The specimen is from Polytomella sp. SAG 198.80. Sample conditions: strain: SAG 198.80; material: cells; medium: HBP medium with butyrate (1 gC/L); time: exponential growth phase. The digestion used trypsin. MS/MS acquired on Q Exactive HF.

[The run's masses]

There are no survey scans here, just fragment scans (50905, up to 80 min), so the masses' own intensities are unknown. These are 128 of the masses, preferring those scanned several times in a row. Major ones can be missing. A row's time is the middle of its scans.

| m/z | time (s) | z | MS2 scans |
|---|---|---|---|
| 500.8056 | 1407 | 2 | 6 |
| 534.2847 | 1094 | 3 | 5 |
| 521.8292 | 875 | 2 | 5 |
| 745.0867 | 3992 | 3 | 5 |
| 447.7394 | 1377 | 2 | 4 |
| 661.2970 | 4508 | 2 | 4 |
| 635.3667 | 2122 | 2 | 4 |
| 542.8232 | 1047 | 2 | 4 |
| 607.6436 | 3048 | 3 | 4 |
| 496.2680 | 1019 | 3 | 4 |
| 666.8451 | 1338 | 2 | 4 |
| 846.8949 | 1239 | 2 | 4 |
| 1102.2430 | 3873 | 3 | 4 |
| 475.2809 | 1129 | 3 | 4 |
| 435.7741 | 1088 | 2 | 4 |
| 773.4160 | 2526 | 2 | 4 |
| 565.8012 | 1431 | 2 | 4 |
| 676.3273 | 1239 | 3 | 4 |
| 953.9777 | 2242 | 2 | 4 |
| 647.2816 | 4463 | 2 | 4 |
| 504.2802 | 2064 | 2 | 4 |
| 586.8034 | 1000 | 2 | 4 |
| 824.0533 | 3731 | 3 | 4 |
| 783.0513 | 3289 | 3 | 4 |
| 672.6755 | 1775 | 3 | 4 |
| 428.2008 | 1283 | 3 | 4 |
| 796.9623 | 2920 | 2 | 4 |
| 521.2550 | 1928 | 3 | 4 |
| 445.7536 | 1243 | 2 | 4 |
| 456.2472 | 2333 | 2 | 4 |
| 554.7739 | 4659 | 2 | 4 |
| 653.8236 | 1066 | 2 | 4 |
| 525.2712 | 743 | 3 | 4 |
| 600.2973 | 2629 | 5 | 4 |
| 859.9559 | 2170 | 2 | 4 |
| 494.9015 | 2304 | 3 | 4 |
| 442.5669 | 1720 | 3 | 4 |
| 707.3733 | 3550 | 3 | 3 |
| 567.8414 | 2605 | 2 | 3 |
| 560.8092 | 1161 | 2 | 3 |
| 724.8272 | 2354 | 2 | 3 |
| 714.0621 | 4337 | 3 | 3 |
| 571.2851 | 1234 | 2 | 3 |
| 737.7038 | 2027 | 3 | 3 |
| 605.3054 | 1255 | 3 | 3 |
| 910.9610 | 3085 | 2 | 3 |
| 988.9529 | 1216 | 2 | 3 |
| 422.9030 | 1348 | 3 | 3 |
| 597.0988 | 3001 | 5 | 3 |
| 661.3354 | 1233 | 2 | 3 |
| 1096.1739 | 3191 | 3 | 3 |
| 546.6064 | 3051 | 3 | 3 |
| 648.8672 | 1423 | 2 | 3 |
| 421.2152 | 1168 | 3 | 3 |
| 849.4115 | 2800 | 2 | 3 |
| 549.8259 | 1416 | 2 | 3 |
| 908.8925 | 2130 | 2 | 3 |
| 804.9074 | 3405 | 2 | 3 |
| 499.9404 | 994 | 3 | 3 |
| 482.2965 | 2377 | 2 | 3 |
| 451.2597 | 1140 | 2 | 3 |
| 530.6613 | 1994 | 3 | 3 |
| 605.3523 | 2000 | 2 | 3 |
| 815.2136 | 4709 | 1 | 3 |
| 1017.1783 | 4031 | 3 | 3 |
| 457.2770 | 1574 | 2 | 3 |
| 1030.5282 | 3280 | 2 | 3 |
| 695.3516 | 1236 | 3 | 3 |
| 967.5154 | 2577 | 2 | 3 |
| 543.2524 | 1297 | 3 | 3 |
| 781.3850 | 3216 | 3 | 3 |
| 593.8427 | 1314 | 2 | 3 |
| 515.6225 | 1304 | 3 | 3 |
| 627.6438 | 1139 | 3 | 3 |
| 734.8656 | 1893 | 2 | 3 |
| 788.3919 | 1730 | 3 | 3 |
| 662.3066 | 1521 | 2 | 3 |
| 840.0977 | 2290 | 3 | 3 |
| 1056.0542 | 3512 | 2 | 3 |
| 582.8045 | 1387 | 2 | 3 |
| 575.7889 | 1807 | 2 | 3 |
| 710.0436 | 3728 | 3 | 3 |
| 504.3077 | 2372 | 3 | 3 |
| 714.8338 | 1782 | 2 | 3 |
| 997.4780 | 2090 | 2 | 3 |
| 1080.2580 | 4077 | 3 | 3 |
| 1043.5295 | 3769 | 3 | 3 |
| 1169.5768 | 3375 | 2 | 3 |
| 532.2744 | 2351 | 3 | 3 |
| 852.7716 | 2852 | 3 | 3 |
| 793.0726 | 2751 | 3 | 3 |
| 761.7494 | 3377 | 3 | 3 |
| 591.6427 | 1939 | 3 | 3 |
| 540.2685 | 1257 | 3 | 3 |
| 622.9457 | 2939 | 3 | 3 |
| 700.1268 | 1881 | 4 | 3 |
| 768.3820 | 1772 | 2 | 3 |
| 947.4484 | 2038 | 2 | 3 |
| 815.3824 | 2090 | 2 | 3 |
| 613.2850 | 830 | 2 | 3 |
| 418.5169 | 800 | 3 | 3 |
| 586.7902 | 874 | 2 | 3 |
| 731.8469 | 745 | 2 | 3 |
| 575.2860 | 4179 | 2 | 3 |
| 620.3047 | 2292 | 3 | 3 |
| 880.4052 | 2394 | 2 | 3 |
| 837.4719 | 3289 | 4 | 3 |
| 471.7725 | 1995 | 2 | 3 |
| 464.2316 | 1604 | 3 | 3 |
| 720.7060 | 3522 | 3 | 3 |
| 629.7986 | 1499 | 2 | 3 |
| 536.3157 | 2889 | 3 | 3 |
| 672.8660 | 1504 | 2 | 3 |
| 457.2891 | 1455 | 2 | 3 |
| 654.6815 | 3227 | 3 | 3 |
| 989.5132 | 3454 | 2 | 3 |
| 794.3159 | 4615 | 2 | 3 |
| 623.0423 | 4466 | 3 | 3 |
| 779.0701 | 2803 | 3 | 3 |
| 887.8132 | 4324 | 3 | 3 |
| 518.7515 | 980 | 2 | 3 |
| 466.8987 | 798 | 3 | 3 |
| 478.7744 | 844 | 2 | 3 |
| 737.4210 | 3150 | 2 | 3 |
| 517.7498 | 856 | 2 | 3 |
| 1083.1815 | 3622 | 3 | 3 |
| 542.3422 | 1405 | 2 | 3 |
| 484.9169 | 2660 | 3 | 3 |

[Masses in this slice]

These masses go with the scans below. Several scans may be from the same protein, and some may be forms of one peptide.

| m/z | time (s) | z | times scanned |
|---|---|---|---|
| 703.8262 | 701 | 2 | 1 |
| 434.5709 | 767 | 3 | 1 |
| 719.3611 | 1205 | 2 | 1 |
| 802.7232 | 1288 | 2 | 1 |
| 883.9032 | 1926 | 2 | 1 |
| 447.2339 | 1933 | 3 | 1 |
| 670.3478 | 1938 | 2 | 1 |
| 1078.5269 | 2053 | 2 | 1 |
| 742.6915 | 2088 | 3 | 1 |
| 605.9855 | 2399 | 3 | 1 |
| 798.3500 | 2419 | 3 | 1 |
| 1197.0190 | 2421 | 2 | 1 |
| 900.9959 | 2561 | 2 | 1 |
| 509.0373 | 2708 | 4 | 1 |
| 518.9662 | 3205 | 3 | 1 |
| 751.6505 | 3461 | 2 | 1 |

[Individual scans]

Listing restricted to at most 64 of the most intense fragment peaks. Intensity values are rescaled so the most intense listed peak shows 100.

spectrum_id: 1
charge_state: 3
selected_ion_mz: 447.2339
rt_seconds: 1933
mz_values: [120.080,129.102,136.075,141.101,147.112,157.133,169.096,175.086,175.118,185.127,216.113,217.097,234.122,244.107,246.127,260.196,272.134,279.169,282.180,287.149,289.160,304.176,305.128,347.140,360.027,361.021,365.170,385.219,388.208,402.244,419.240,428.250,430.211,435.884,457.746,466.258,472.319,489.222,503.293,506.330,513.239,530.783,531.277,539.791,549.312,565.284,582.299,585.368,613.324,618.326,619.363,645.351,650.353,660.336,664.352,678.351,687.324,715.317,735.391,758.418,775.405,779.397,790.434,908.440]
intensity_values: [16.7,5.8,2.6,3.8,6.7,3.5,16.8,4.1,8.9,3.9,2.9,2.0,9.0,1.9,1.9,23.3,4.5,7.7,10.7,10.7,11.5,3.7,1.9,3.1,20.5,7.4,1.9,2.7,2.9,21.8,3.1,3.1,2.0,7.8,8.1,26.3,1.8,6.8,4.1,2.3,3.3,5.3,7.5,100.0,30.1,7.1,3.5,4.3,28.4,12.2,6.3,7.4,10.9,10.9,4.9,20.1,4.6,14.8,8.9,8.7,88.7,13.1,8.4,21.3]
Peptide call: NFFRPEFLNR
Estimated confidence: firm
Assigned peaks:
175.118  y1
289.160  y2
402.244  y3
549.312  y4
678.351  y5
775.405  y6
388.208  y6++
466.258  y7++
539.791  y8++
613.324  y9++
565.284  b4
272.134  y2-NH3
385.219  y3-NH3
457.746  y7-NH3++
530.783  y8-H2O++
531.277  y8-NH3++
244.107  b2-H2O
234.122  a2
304.176  int(FR)
120.080  imm F

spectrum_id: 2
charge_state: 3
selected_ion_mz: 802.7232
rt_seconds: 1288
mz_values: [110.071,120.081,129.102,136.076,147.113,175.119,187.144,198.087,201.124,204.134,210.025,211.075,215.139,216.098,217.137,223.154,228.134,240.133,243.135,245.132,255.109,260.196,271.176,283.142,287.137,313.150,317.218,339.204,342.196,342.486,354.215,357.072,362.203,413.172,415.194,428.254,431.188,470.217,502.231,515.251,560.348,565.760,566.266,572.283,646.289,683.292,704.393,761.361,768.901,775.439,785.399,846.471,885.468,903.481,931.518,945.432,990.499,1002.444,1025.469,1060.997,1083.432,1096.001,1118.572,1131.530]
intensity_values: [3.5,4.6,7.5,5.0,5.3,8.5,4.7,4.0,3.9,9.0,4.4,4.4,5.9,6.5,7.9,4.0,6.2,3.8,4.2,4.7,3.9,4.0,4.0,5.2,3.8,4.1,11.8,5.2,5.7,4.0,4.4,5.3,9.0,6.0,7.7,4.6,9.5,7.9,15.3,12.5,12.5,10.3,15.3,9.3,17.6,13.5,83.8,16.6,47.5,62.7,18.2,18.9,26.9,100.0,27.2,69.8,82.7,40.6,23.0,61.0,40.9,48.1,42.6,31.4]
Peptide call: MIGESQEAVGAGASGASGAAGSGSVLGK
Estimated confidence: firm
Assigned peaks:
147.113  y1
204.134  y2
317.218  y3
560.348  y6
704.393  y8
775.439  y9
846.471  y10
903.481  y11
1118.572  y14
245.132  b2
431.188  b4
646.289  b6
945.432  b9
1002.444  b10
129.102  y1-H2O
885.468  y11-H2O
217.137  a2
198.087  int(SQ-H2O)
216.098  int(SQ)
228.134  int(AVG)
287.137  int(AGAS)

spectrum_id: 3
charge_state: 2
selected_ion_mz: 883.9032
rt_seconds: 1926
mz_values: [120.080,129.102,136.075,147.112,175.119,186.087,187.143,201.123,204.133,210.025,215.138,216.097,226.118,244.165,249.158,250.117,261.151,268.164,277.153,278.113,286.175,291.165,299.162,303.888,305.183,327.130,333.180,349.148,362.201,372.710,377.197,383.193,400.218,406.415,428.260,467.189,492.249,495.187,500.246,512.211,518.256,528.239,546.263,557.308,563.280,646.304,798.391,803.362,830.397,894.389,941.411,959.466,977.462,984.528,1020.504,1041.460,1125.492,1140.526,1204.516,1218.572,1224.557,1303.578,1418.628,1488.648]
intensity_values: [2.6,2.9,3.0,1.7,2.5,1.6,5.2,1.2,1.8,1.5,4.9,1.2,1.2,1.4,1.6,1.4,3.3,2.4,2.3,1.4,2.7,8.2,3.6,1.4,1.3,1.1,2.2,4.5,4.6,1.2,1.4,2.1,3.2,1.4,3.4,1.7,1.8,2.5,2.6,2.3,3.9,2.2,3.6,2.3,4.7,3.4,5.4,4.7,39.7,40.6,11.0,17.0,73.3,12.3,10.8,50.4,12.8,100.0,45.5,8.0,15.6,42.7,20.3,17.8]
Peptide call: TLANYYFGSEEAM(+15.99)VR
Estimated confidence: firm
Assigned peaks:
175.119  y1
894.389  y8
1041.460  y9
1204.516  y10
215.138  b2
286.175  b3
400.218  b4
563.280  b5
428.260  y4-CH4SO
830.397  y8-CH4SO
977.462  y9-CH4SO
1140.526  y10-CH4SO
268.164  b3-H2O
383.193  b4-NH3
187.143  a2
349.148  int(ANY)
512.211  int(ANYY)
120.080  imm F
136.075  imm Y

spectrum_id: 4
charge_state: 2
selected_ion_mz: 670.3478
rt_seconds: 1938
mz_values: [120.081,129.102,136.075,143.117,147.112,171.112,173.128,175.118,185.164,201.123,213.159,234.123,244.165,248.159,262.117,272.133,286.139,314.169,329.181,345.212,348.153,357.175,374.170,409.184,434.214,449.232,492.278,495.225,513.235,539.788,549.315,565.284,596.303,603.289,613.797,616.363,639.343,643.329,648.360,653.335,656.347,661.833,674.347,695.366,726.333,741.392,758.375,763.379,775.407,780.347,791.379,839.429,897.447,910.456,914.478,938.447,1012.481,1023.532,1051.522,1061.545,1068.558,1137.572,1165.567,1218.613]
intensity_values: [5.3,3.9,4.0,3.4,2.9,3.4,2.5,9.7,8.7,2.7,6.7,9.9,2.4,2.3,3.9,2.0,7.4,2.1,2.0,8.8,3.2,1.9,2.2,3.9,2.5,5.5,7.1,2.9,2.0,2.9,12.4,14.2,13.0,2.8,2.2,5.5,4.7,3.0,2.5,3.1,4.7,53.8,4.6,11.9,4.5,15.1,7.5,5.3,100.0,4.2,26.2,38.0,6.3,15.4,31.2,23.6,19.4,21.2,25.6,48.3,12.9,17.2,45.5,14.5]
The same neutral mass as scan 1, at another charge and at about the same time. Shared peaks include that scan's b4, y1, y4, y6 and y8++.
Peptide call: NFFRPEFLNR
Estimated confidence: firm
Assigned peaks:
175.118  y1
549.315  y4
775.407  y6
539.788  y8++
262.117  b2
409.184  b3
565.284  b4
791.379  b6
938.447  b7
1051.522  b8
1165.567  b9
272.133  y2-NH3
758.375  y6-NH3
914.478  y7-NH3
1061.545  y8-NH3
234.123  a2
763.379  a6
910.456  a7
1023.532  a8
1137.572  a9
661.833  parent-NH3++
374.170  int(PEF)
120.081  imm F

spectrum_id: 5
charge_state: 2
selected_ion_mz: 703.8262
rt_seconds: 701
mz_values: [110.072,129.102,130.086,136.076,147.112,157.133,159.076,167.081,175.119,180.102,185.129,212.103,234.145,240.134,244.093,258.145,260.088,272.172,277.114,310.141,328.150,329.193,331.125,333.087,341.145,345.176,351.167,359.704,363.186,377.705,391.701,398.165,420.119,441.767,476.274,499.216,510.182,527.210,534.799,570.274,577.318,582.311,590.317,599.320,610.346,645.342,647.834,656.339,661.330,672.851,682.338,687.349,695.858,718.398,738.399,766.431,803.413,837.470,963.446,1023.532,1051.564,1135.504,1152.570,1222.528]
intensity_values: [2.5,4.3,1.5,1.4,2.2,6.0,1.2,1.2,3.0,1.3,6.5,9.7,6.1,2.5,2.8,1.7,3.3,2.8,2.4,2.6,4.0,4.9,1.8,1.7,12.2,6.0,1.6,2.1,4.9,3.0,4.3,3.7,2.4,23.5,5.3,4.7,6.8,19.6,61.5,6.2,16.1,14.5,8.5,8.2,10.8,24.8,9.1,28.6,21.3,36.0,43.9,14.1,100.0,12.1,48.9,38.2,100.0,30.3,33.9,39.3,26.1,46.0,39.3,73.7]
Peptide call: IASGDC(+57.02)PETIESK
Estimated confidence: firm
Assigned peaks:
147.112  y1
234.145  y2
363.186  y3
476.274  y4
577.318  y5
803.413  y7
963.446  y8
1135.504  y10
1222.528  y11
185.129  b2
129.102  y1-H2O
130.086  y1-NH3
345.176  y3-H2O
157.133  a2
260.088  int(SGD)
310.141  int(PET-H2O)
328.150  int(PET)
331.125  int(ASGD)
333.087  int(GDC(+57.02))
420.119  int(SGDC(+57.02))
570.274  int(PETIE)

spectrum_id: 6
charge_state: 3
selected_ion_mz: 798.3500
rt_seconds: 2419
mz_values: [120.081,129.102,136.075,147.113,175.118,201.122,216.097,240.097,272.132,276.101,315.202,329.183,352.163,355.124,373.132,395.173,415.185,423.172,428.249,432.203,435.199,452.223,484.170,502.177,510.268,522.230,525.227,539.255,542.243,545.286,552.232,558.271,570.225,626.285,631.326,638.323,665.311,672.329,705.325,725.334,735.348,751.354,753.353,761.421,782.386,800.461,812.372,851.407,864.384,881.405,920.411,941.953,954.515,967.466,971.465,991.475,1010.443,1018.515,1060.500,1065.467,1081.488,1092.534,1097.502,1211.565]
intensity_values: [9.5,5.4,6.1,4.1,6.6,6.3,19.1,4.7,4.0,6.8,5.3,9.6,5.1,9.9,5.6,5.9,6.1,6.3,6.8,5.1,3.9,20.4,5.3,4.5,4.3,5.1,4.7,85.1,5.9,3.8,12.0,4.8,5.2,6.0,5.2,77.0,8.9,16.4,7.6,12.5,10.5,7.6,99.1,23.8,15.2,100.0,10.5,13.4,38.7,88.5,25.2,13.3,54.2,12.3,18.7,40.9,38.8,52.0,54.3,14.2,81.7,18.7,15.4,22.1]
Peptide call: SMGFFLQQDEEAEQDVSYNR
Estimated confidence: firm
Assigned peaks:
175.118  y1
452.223  y3
539.255  y4
638.323  y5
753.353  y6
881.405  y7
1010.443  y8
1081.488  y9
276.101  b3
423.172  b4
272.132  y2-NH3
435.199  y3-NH3
522.230  y4-NH3
735.348  y6-H2O
864.384  y7-NH3
432.203  y7-H2O++
552.232  b5-H2O
665.311  b6-H2O
395.173  a4
352.163  int(GFF)
355.124  int(QDE-H2O)
373.132  int(QDE)
502.177  int(QDEE)
120.081  imm F
136.075  imm Y

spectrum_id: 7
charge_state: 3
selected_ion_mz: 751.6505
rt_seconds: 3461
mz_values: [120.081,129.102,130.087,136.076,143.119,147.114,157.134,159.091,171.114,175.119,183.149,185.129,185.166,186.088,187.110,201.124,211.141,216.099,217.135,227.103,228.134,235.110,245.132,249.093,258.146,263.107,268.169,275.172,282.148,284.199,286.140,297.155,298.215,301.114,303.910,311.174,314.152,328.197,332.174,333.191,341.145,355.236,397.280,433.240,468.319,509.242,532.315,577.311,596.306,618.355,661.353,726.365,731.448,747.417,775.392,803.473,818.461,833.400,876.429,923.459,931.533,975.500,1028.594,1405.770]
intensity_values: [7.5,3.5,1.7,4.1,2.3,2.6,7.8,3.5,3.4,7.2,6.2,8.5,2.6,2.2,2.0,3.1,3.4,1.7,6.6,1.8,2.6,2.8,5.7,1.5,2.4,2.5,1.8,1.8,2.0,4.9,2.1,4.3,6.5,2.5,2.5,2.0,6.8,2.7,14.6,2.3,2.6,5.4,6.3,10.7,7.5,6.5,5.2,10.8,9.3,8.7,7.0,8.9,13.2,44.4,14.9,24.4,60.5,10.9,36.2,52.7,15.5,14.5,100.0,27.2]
Peptide call: no reliable match

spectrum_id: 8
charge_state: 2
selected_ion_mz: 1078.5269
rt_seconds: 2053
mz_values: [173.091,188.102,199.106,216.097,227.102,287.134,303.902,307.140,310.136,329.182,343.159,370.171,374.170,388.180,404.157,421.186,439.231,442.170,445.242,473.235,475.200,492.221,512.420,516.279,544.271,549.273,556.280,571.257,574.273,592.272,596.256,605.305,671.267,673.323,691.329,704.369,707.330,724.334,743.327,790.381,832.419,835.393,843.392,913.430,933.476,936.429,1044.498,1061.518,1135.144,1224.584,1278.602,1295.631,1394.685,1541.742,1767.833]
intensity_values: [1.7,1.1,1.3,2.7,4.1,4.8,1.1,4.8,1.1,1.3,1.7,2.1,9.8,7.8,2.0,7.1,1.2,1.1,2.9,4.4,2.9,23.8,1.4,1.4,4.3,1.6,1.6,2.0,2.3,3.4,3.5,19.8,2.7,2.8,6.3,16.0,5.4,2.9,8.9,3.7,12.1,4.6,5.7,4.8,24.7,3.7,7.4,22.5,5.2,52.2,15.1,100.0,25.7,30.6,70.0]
Peptide call: unidentified

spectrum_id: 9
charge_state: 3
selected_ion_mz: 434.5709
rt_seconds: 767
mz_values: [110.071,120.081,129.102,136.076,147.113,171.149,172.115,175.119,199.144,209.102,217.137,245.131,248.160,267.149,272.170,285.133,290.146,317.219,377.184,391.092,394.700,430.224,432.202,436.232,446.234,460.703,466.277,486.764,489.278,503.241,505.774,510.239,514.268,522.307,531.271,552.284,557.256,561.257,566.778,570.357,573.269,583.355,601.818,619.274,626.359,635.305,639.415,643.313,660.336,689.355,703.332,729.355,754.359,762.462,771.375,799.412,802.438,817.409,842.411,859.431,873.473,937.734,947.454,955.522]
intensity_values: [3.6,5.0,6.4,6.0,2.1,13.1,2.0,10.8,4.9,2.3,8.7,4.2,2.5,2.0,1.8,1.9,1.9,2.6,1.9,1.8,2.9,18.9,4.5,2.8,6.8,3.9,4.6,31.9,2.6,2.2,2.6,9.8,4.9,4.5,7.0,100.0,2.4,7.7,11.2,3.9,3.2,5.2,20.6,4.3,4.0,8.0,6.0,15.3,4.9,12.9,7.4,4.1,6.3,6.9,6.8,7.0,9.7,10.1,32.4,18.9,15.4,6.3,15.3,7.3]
Peptide call: VVMLAQEEARR
Estimated confidence: firm
Assigned peaks:
175.119  y1
660.336  y5
394.700  y6++
859.431  y7
430.224  y7++
486.764  y8++
552.284  y9++
601.818  y10++
199.144  b2
514.268  y4-NH3
643.313  y5-NH3
771.375  y6-NH3
842.411  y7-NH3
171.149  a2
217.137  int(ML-CO)
245.131  int(ML)
Probably co-isolated: FFHAIKDGVDR [z=3] - y2 290.146, b3 432.202, y4 446.234, b4 503.241, y5 561.257, y6 689.355, y7 802.438, y8 873.473

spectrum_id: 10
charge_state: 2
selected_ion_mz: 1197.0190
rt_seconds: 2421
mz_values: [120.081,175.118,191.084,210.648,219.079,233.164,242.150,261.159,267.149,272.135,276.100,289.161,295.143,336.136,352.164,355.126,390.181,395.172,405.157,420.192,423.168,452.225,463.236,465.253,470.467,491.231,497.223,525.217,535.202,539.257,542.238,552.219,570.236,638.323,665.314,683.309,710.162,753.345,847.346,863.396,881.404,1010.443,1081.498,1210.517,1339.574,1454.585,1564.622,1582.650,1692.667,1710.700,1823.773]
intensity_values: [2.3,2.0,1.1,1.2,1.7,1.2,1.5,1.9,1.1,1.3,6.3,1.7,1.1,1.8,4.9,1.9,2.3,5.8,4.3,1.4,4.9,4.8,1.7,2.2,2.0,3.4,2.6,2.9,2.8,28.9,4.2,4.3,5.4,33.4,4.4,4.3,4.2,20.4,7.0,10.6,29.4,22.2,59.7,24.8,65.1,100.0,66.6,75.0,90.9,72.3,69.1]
Same neutral mass as scan 6, in a different charge state and at about the same time. The peaks in common include scan 6's y1, y3, y4, y5, y6, y7, y8 and y9.
Peptide call: SMGFFLQQDEEAEQDVSYNR
Estimated confidence: firm
Assigned peaks:
175.118  y1
289.161  y2
452.225  y3
539.257  y4
638.323  y5
753.345  y6
881.404  y7
1010.443  y8
1081.498  y9
1210.517  y10
1339.574  y11
1454.585  y12
1582.650  y13
1710.700  y14
1823.773  y15
219.079  b2
276.100  b3
423.168  b4
570.236  b5
683.309  b6
272.135  y2-NH3
863.396  y7-H2O
1564.622  y13-H2O
847.346  y14-NH3++
405.157  b4-H2O
552.219  b5-H2O
665.314  b6-H2O
191.084  a2
395.172  a4
542.238  a5
233.164  int(FL-CO)
242.150  int(LQ)
261.159  int(FL)
267.149  int(FF-CO)
295.143  int(FF)
336.136  int(MGF)
352.164  int(GFF)
120.081  imm F

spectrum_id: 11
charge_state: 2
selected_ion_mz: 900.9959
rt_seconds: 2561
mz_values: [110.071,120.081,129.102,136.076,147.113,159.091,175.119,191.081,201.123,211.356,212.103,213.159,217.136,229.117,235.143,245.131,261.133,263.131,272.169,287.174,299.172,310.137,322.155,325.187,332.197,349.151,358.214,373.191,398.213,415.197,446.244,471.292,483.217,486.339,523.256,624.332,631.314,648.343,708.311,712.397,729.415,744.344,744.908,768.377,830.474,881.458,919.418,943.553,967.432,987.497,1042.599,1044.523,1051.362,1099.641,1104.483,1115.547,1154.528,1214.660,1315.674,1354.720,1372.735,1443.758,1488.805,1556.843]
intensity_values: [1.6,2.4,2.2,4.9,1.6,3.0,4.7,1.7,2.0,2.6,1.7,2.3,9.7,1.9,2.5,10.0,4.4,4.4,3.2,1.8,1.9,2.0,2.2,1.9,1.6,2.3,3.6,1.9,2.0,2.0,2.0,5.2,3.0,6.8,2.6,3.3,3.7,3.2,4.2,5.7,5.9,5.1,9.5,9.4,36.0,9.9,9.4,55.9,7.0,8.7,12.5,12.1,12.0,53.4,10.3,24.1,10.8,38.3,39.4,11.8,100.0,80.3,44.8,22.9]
Peptide call: MIIAGTDGVITQDVLVR
Estimated confidence: firm
Assigned peaks:
175.119  y1
486.339  y4
729.415  y6
830.474  y7
943.553  y8
1099.641  y10
1214.660  y11
1372.735  y13
1443.758  y14
1556.843  y15
245.131  b2
358.214  b3
1315.674  b13
712.397  y6-NH3
1354.720  y13-H2O
217.136  a2
213.159  int(VI)

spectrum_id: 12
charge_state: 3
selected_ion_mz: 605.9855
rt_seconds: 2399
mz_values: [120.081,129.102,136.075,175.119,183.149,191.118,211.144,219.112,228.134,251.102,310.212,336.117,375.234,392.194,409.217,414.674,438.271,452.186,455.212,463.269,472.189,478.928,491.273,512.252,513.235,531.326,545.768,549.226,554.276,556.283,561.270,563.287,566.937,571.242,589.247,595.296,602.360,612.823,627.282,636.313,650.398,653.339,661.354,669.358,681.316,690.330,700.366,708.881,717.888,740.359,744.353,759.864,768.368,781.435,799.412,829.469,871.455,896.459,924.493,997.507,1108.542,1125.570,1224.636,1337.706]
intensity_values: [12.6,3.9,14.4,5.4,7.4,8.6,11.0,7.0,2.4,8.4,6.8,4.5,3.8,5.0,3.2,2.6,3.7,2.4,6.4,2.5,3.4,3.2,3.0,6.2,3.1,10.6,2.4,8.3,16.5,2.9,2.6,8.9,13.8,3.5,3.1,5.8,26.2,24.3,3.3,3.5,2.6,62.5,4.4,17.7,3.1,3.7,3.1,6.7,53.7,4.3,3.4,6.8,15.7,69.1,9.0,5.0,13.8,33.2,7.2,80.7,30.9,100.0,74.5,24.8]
Peptide call: FAYPLVQTDKPFFSR
Estimated confidence: firm
Assigned peaks:
175.119  y1
409.217  y3
556.283  y4
653.339  y5
781.435  y6
896.459  y7
997.507  y8
1125.570  y9
563.287  y9++
1224.636  y10
612.823  y10++
1337.706  y11
669.358  y11++
717.888  y12++
478.928  y12+++
799.412  y13++
219.112  b2
392.194  y3-NH3
636.313  y5-NH3
1108.542  y9-NH3
554.276  y9-H2O++
708.881  y12-H2O++
191.118  a2
183.149  int(PL-CO)
211.144  int(PL)
228.134  int(VQ)
310.212  int(PLV)
438.271  int(PLVQ)
120.081  imm F
136.075  imm Y

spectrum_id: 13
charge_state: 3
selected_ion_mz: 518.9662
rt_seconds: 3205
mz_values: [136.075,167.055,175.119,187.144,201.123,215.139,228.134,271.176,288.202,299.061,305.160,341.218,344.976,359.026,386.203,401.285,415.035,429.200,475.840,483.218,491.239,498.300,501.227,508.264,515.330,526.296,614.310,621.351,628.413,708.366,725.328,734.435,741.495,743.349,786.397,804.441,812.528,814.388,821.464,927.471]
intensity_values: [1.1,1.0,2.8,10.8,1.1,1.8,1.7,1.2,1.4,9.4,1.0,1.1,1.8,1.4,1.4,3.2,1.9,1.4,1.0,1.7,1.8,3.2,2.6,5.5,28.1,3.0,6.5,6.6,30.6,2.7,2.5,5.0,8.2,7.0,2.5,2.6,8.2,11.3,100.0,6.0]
Peptide call: GKAEDLEALINILR
Estimated confidence: firm
Assigned peaks:
175.119  y1
288.202  y2
401.285  y3
515.330  y4
628.413  y5
741.495  y6
812.528  y7
386.203  b4
501.227  b5
614.310  b6
743.349  b7
814.388  b8
927.471  b9
271.176  y2-NH3
498.300  y4-NH3
483.218  b5-H2O
786.397  a8
228.134  int(IN)
341.218  int(LIN)
429.200  int(AEDL)

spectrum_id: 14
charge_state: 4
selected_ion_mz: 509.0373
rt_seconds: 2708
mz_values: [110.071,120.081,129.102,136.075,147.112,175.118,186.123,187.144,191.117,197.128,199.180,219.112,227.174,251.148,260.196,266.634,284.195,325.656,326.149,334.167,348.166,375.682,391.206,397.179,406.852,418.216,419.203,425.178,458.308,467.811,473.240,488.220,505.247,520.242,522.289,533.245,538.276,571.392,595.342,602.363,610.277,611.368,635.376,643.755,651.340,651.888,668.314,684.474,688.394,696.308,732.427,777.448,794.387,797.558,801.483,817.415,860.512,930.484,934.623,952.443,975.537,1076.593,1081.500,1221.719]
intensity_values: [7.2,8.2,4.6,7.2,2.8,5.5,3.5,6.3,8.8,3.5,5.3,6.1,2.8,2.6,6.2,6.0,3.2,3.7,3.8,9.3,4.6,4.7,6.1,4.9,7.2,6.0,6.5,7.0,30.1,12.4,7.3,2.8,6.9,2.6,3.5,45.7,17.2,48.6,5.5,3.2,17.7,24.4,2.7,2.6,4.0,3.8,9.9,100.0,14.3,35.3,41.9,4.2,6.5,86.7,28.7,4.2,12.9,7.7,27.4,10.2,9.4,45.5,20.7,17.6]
Peptide call: QLGHNYVGTEHLLLGLLR
Estimated confidence: good
Assigned peaks:
175.118  y1
458.308  y4
571.392  y5
684.474  y6
797.558  y7
934.623  y8
467.811  y8++
1221.719  y11
611.368  y11++
602.363  y11-H2O++
651.888  y12-H2O++
418.216  b4-H2O
419.203  b4-NH3
533.245  b5-NH3
266.634  b5-H2O++
696.308  b6-NH3
348.166  b6-H2O++
794.387  b7-H2O
1081.500  b10-H2O
610.277  b11-NH3++
199.180  int(LL-CO)
227.174  int(LL)
251.148  int(HL)
284.195  int(LLG)
425.178  int(GTEH)
110.071  imm H
136.075  imm Y

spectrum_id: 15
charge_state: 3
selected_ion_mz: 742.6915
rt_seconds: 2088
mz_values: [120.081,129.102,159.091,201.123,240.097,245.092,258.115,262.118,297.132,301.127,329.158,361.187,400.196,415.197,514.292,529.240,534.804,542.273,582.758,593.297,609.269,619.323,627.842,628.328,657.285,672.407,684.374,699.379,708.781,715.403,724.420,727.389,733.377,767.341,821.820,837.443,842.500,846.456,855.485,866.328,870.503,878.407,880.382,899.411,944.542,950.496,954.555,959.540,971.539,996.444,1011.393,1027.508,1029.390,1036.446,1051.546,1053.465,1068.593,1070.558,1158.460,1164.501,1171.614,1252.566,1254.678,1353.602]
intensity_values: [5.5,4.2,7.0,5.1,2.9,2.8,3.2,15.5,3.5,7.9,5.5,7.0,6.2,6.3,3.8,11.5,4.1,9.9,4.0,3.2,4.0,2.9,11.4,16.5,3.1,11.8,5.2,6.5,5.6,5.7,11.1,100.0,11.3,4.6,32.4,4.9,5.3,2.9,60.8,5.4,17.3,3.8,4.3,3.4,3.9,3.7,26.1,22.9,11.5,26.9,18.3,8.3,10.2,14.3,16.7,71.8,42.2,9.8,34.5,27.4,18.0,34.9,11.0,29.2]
Peptide call: FNVAWAALTAQGPNQDSHGNK
Estimated confidence: good
Assigned peaks:
542.273  y5
657.285  y6
329.158  y6++
899.411  y8
996.444  y9
1053.465  y10
1252.566  y12
1353.602  y13
262.118  b2
361.187  b3
129.102  y1-H2O
767.341  y7-H2O
1036.446  y10-NH3
1164.501  y11-NH3
582.758  y11-NH3++
245.092  b2-NH3
415.197  b4-NH3
400.196  int(AWAA)
120.081  imm F
159.091  imm W

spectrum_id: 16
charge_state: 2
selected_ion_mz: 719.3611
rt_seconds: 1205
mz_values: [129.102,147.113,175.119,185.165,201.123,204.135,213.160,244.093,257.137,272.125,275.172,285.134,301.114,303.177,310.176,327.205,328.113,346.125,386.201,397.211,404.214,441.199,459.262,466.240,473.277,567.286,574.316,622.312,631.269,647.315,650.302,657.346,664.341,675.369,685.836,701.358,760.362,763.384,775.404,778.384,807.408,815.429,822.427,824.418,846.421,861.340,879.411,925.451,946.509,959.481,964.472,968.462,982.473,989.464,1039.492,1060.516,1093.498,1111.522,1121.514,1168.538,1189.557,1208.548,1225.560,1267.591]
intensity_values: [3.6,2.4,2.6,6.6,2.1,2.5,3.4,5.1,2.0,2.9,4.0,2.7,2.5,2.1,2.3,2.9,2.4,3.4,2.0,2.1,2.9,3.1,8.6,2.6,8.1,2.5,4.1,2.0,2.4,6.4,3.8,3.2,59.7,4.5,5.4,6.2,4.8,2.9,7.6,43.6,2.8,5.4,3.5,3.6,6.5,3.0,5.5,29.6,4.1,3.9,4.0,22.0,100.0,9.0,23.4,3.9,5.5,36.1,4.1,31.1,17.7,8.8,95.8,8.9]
Peptide call: LVNEGFNPTYGAR
Estimated confidence: firm
Assigned peaks:
175.119  y1
303.177  y3
466.240  y4
567.286  y5
664.341  y6
778.384  y7
925.451  y8
982.473  y9
1111.522  y10
1225.560  y11
213.160  b2
327.205  b3
647.315  y6-NH3
964.472  y9-H2O
1093.498  y10-H2O
310.176  b3-NH3
185.165  a2
244.093  int(NE)
301.114  int(NEG)

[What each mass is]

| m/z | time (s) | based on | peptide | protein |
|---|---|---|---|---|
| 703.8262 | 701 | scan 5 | IASGDC(+57.02)PETIESK | Clp R domain-containing protein (A0A7S0V3A7) |
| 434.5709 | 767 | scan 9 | VVMLAQEEARR | Clp R domain-containing protein (A0A7S0V3A7) |
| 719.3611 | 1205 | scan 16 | LVNEGFNPTYGAR | Clp R domain-containing protein (A0A7S0V3A7) |
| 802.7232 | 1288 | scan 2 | MIGESQEAVGAGASGASGAAGSGSVLGK | Clp R domain-containing protein (A0A7S0V3A7) |
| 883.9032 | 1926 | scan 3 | TLANYYFGSEEAM(+15.99)VR | Clp R domain-containing protein (A0A7S0V3A7) |
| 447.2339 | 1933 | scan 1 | NFFRPEFLNR | Clp R domain-containing protein (A0A7S0V3A7) |
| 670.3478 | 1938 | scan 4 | NFFRPEFLNR | Clp R domain-containing protein (A0A7S0V3A7) |
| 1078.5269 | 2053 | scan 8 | not assigned | - |
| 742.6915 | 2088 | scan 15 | FNVAWAALTAQGPNQDSHGNK | AMP-dependent synthetase/ligase domain-containing protein (A0A7S0VR33) |
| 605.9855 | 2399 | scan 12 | FAYPLVQTDKPFFSR | AMP-dependent synthetase/ligase domain-containing protein (A0A7S0VR33) |
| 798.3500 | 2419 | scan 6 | SMGFFLQQDEEAEQDVSYNR | Clp R domain-containing protein (A0A7S0V3A7) |
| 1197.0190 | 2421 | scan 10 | SMGFFLQQDEEAEQDVSYNR | Clp R domain-containing protein (A0A7S0V3A7) |
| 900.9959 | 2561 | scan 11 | MIIAGTDGVITQDVLVR | AMP-dependent synthetase/ligase domain-containing protein (A0A7S0VR33) |
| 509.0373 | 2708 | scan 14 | QLGHNYVGTEHLLLGLLR | Clp R domain-containing protein (A0A7S0V3A7) |
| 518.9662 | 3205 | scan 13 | GKAEDLEALINILR | AMP-dependent synthetase/ligase domain-containing protein (A0A7S0VR33) |
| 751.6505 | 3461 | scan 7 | not assigned | - |

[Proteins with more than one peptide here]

- Scans 1, 2, 3, 4, 5, 6, 9, 10, 14 and 16: 8 peptides of Clp R domain-containing protein (PPAR00522_LOCUS14104, A0A7S0V3A7, Polytomella parva). These scans cover residues 39-49, 124-141, 168-195, 261-273, 600-614, 714-733, 744-753 and 800-812 of its 872 residues.
- Scans 11, 12, 13 and 15: 4 peptides of AMP-dependent synthetase/ligase domain-containing protein (PPAR00522_LOCUS22549, A0A7S0VR33, Polytomella parva). These scans cover residues 12-25, 116-130, 284-304 and 423-439 of its 506 residues.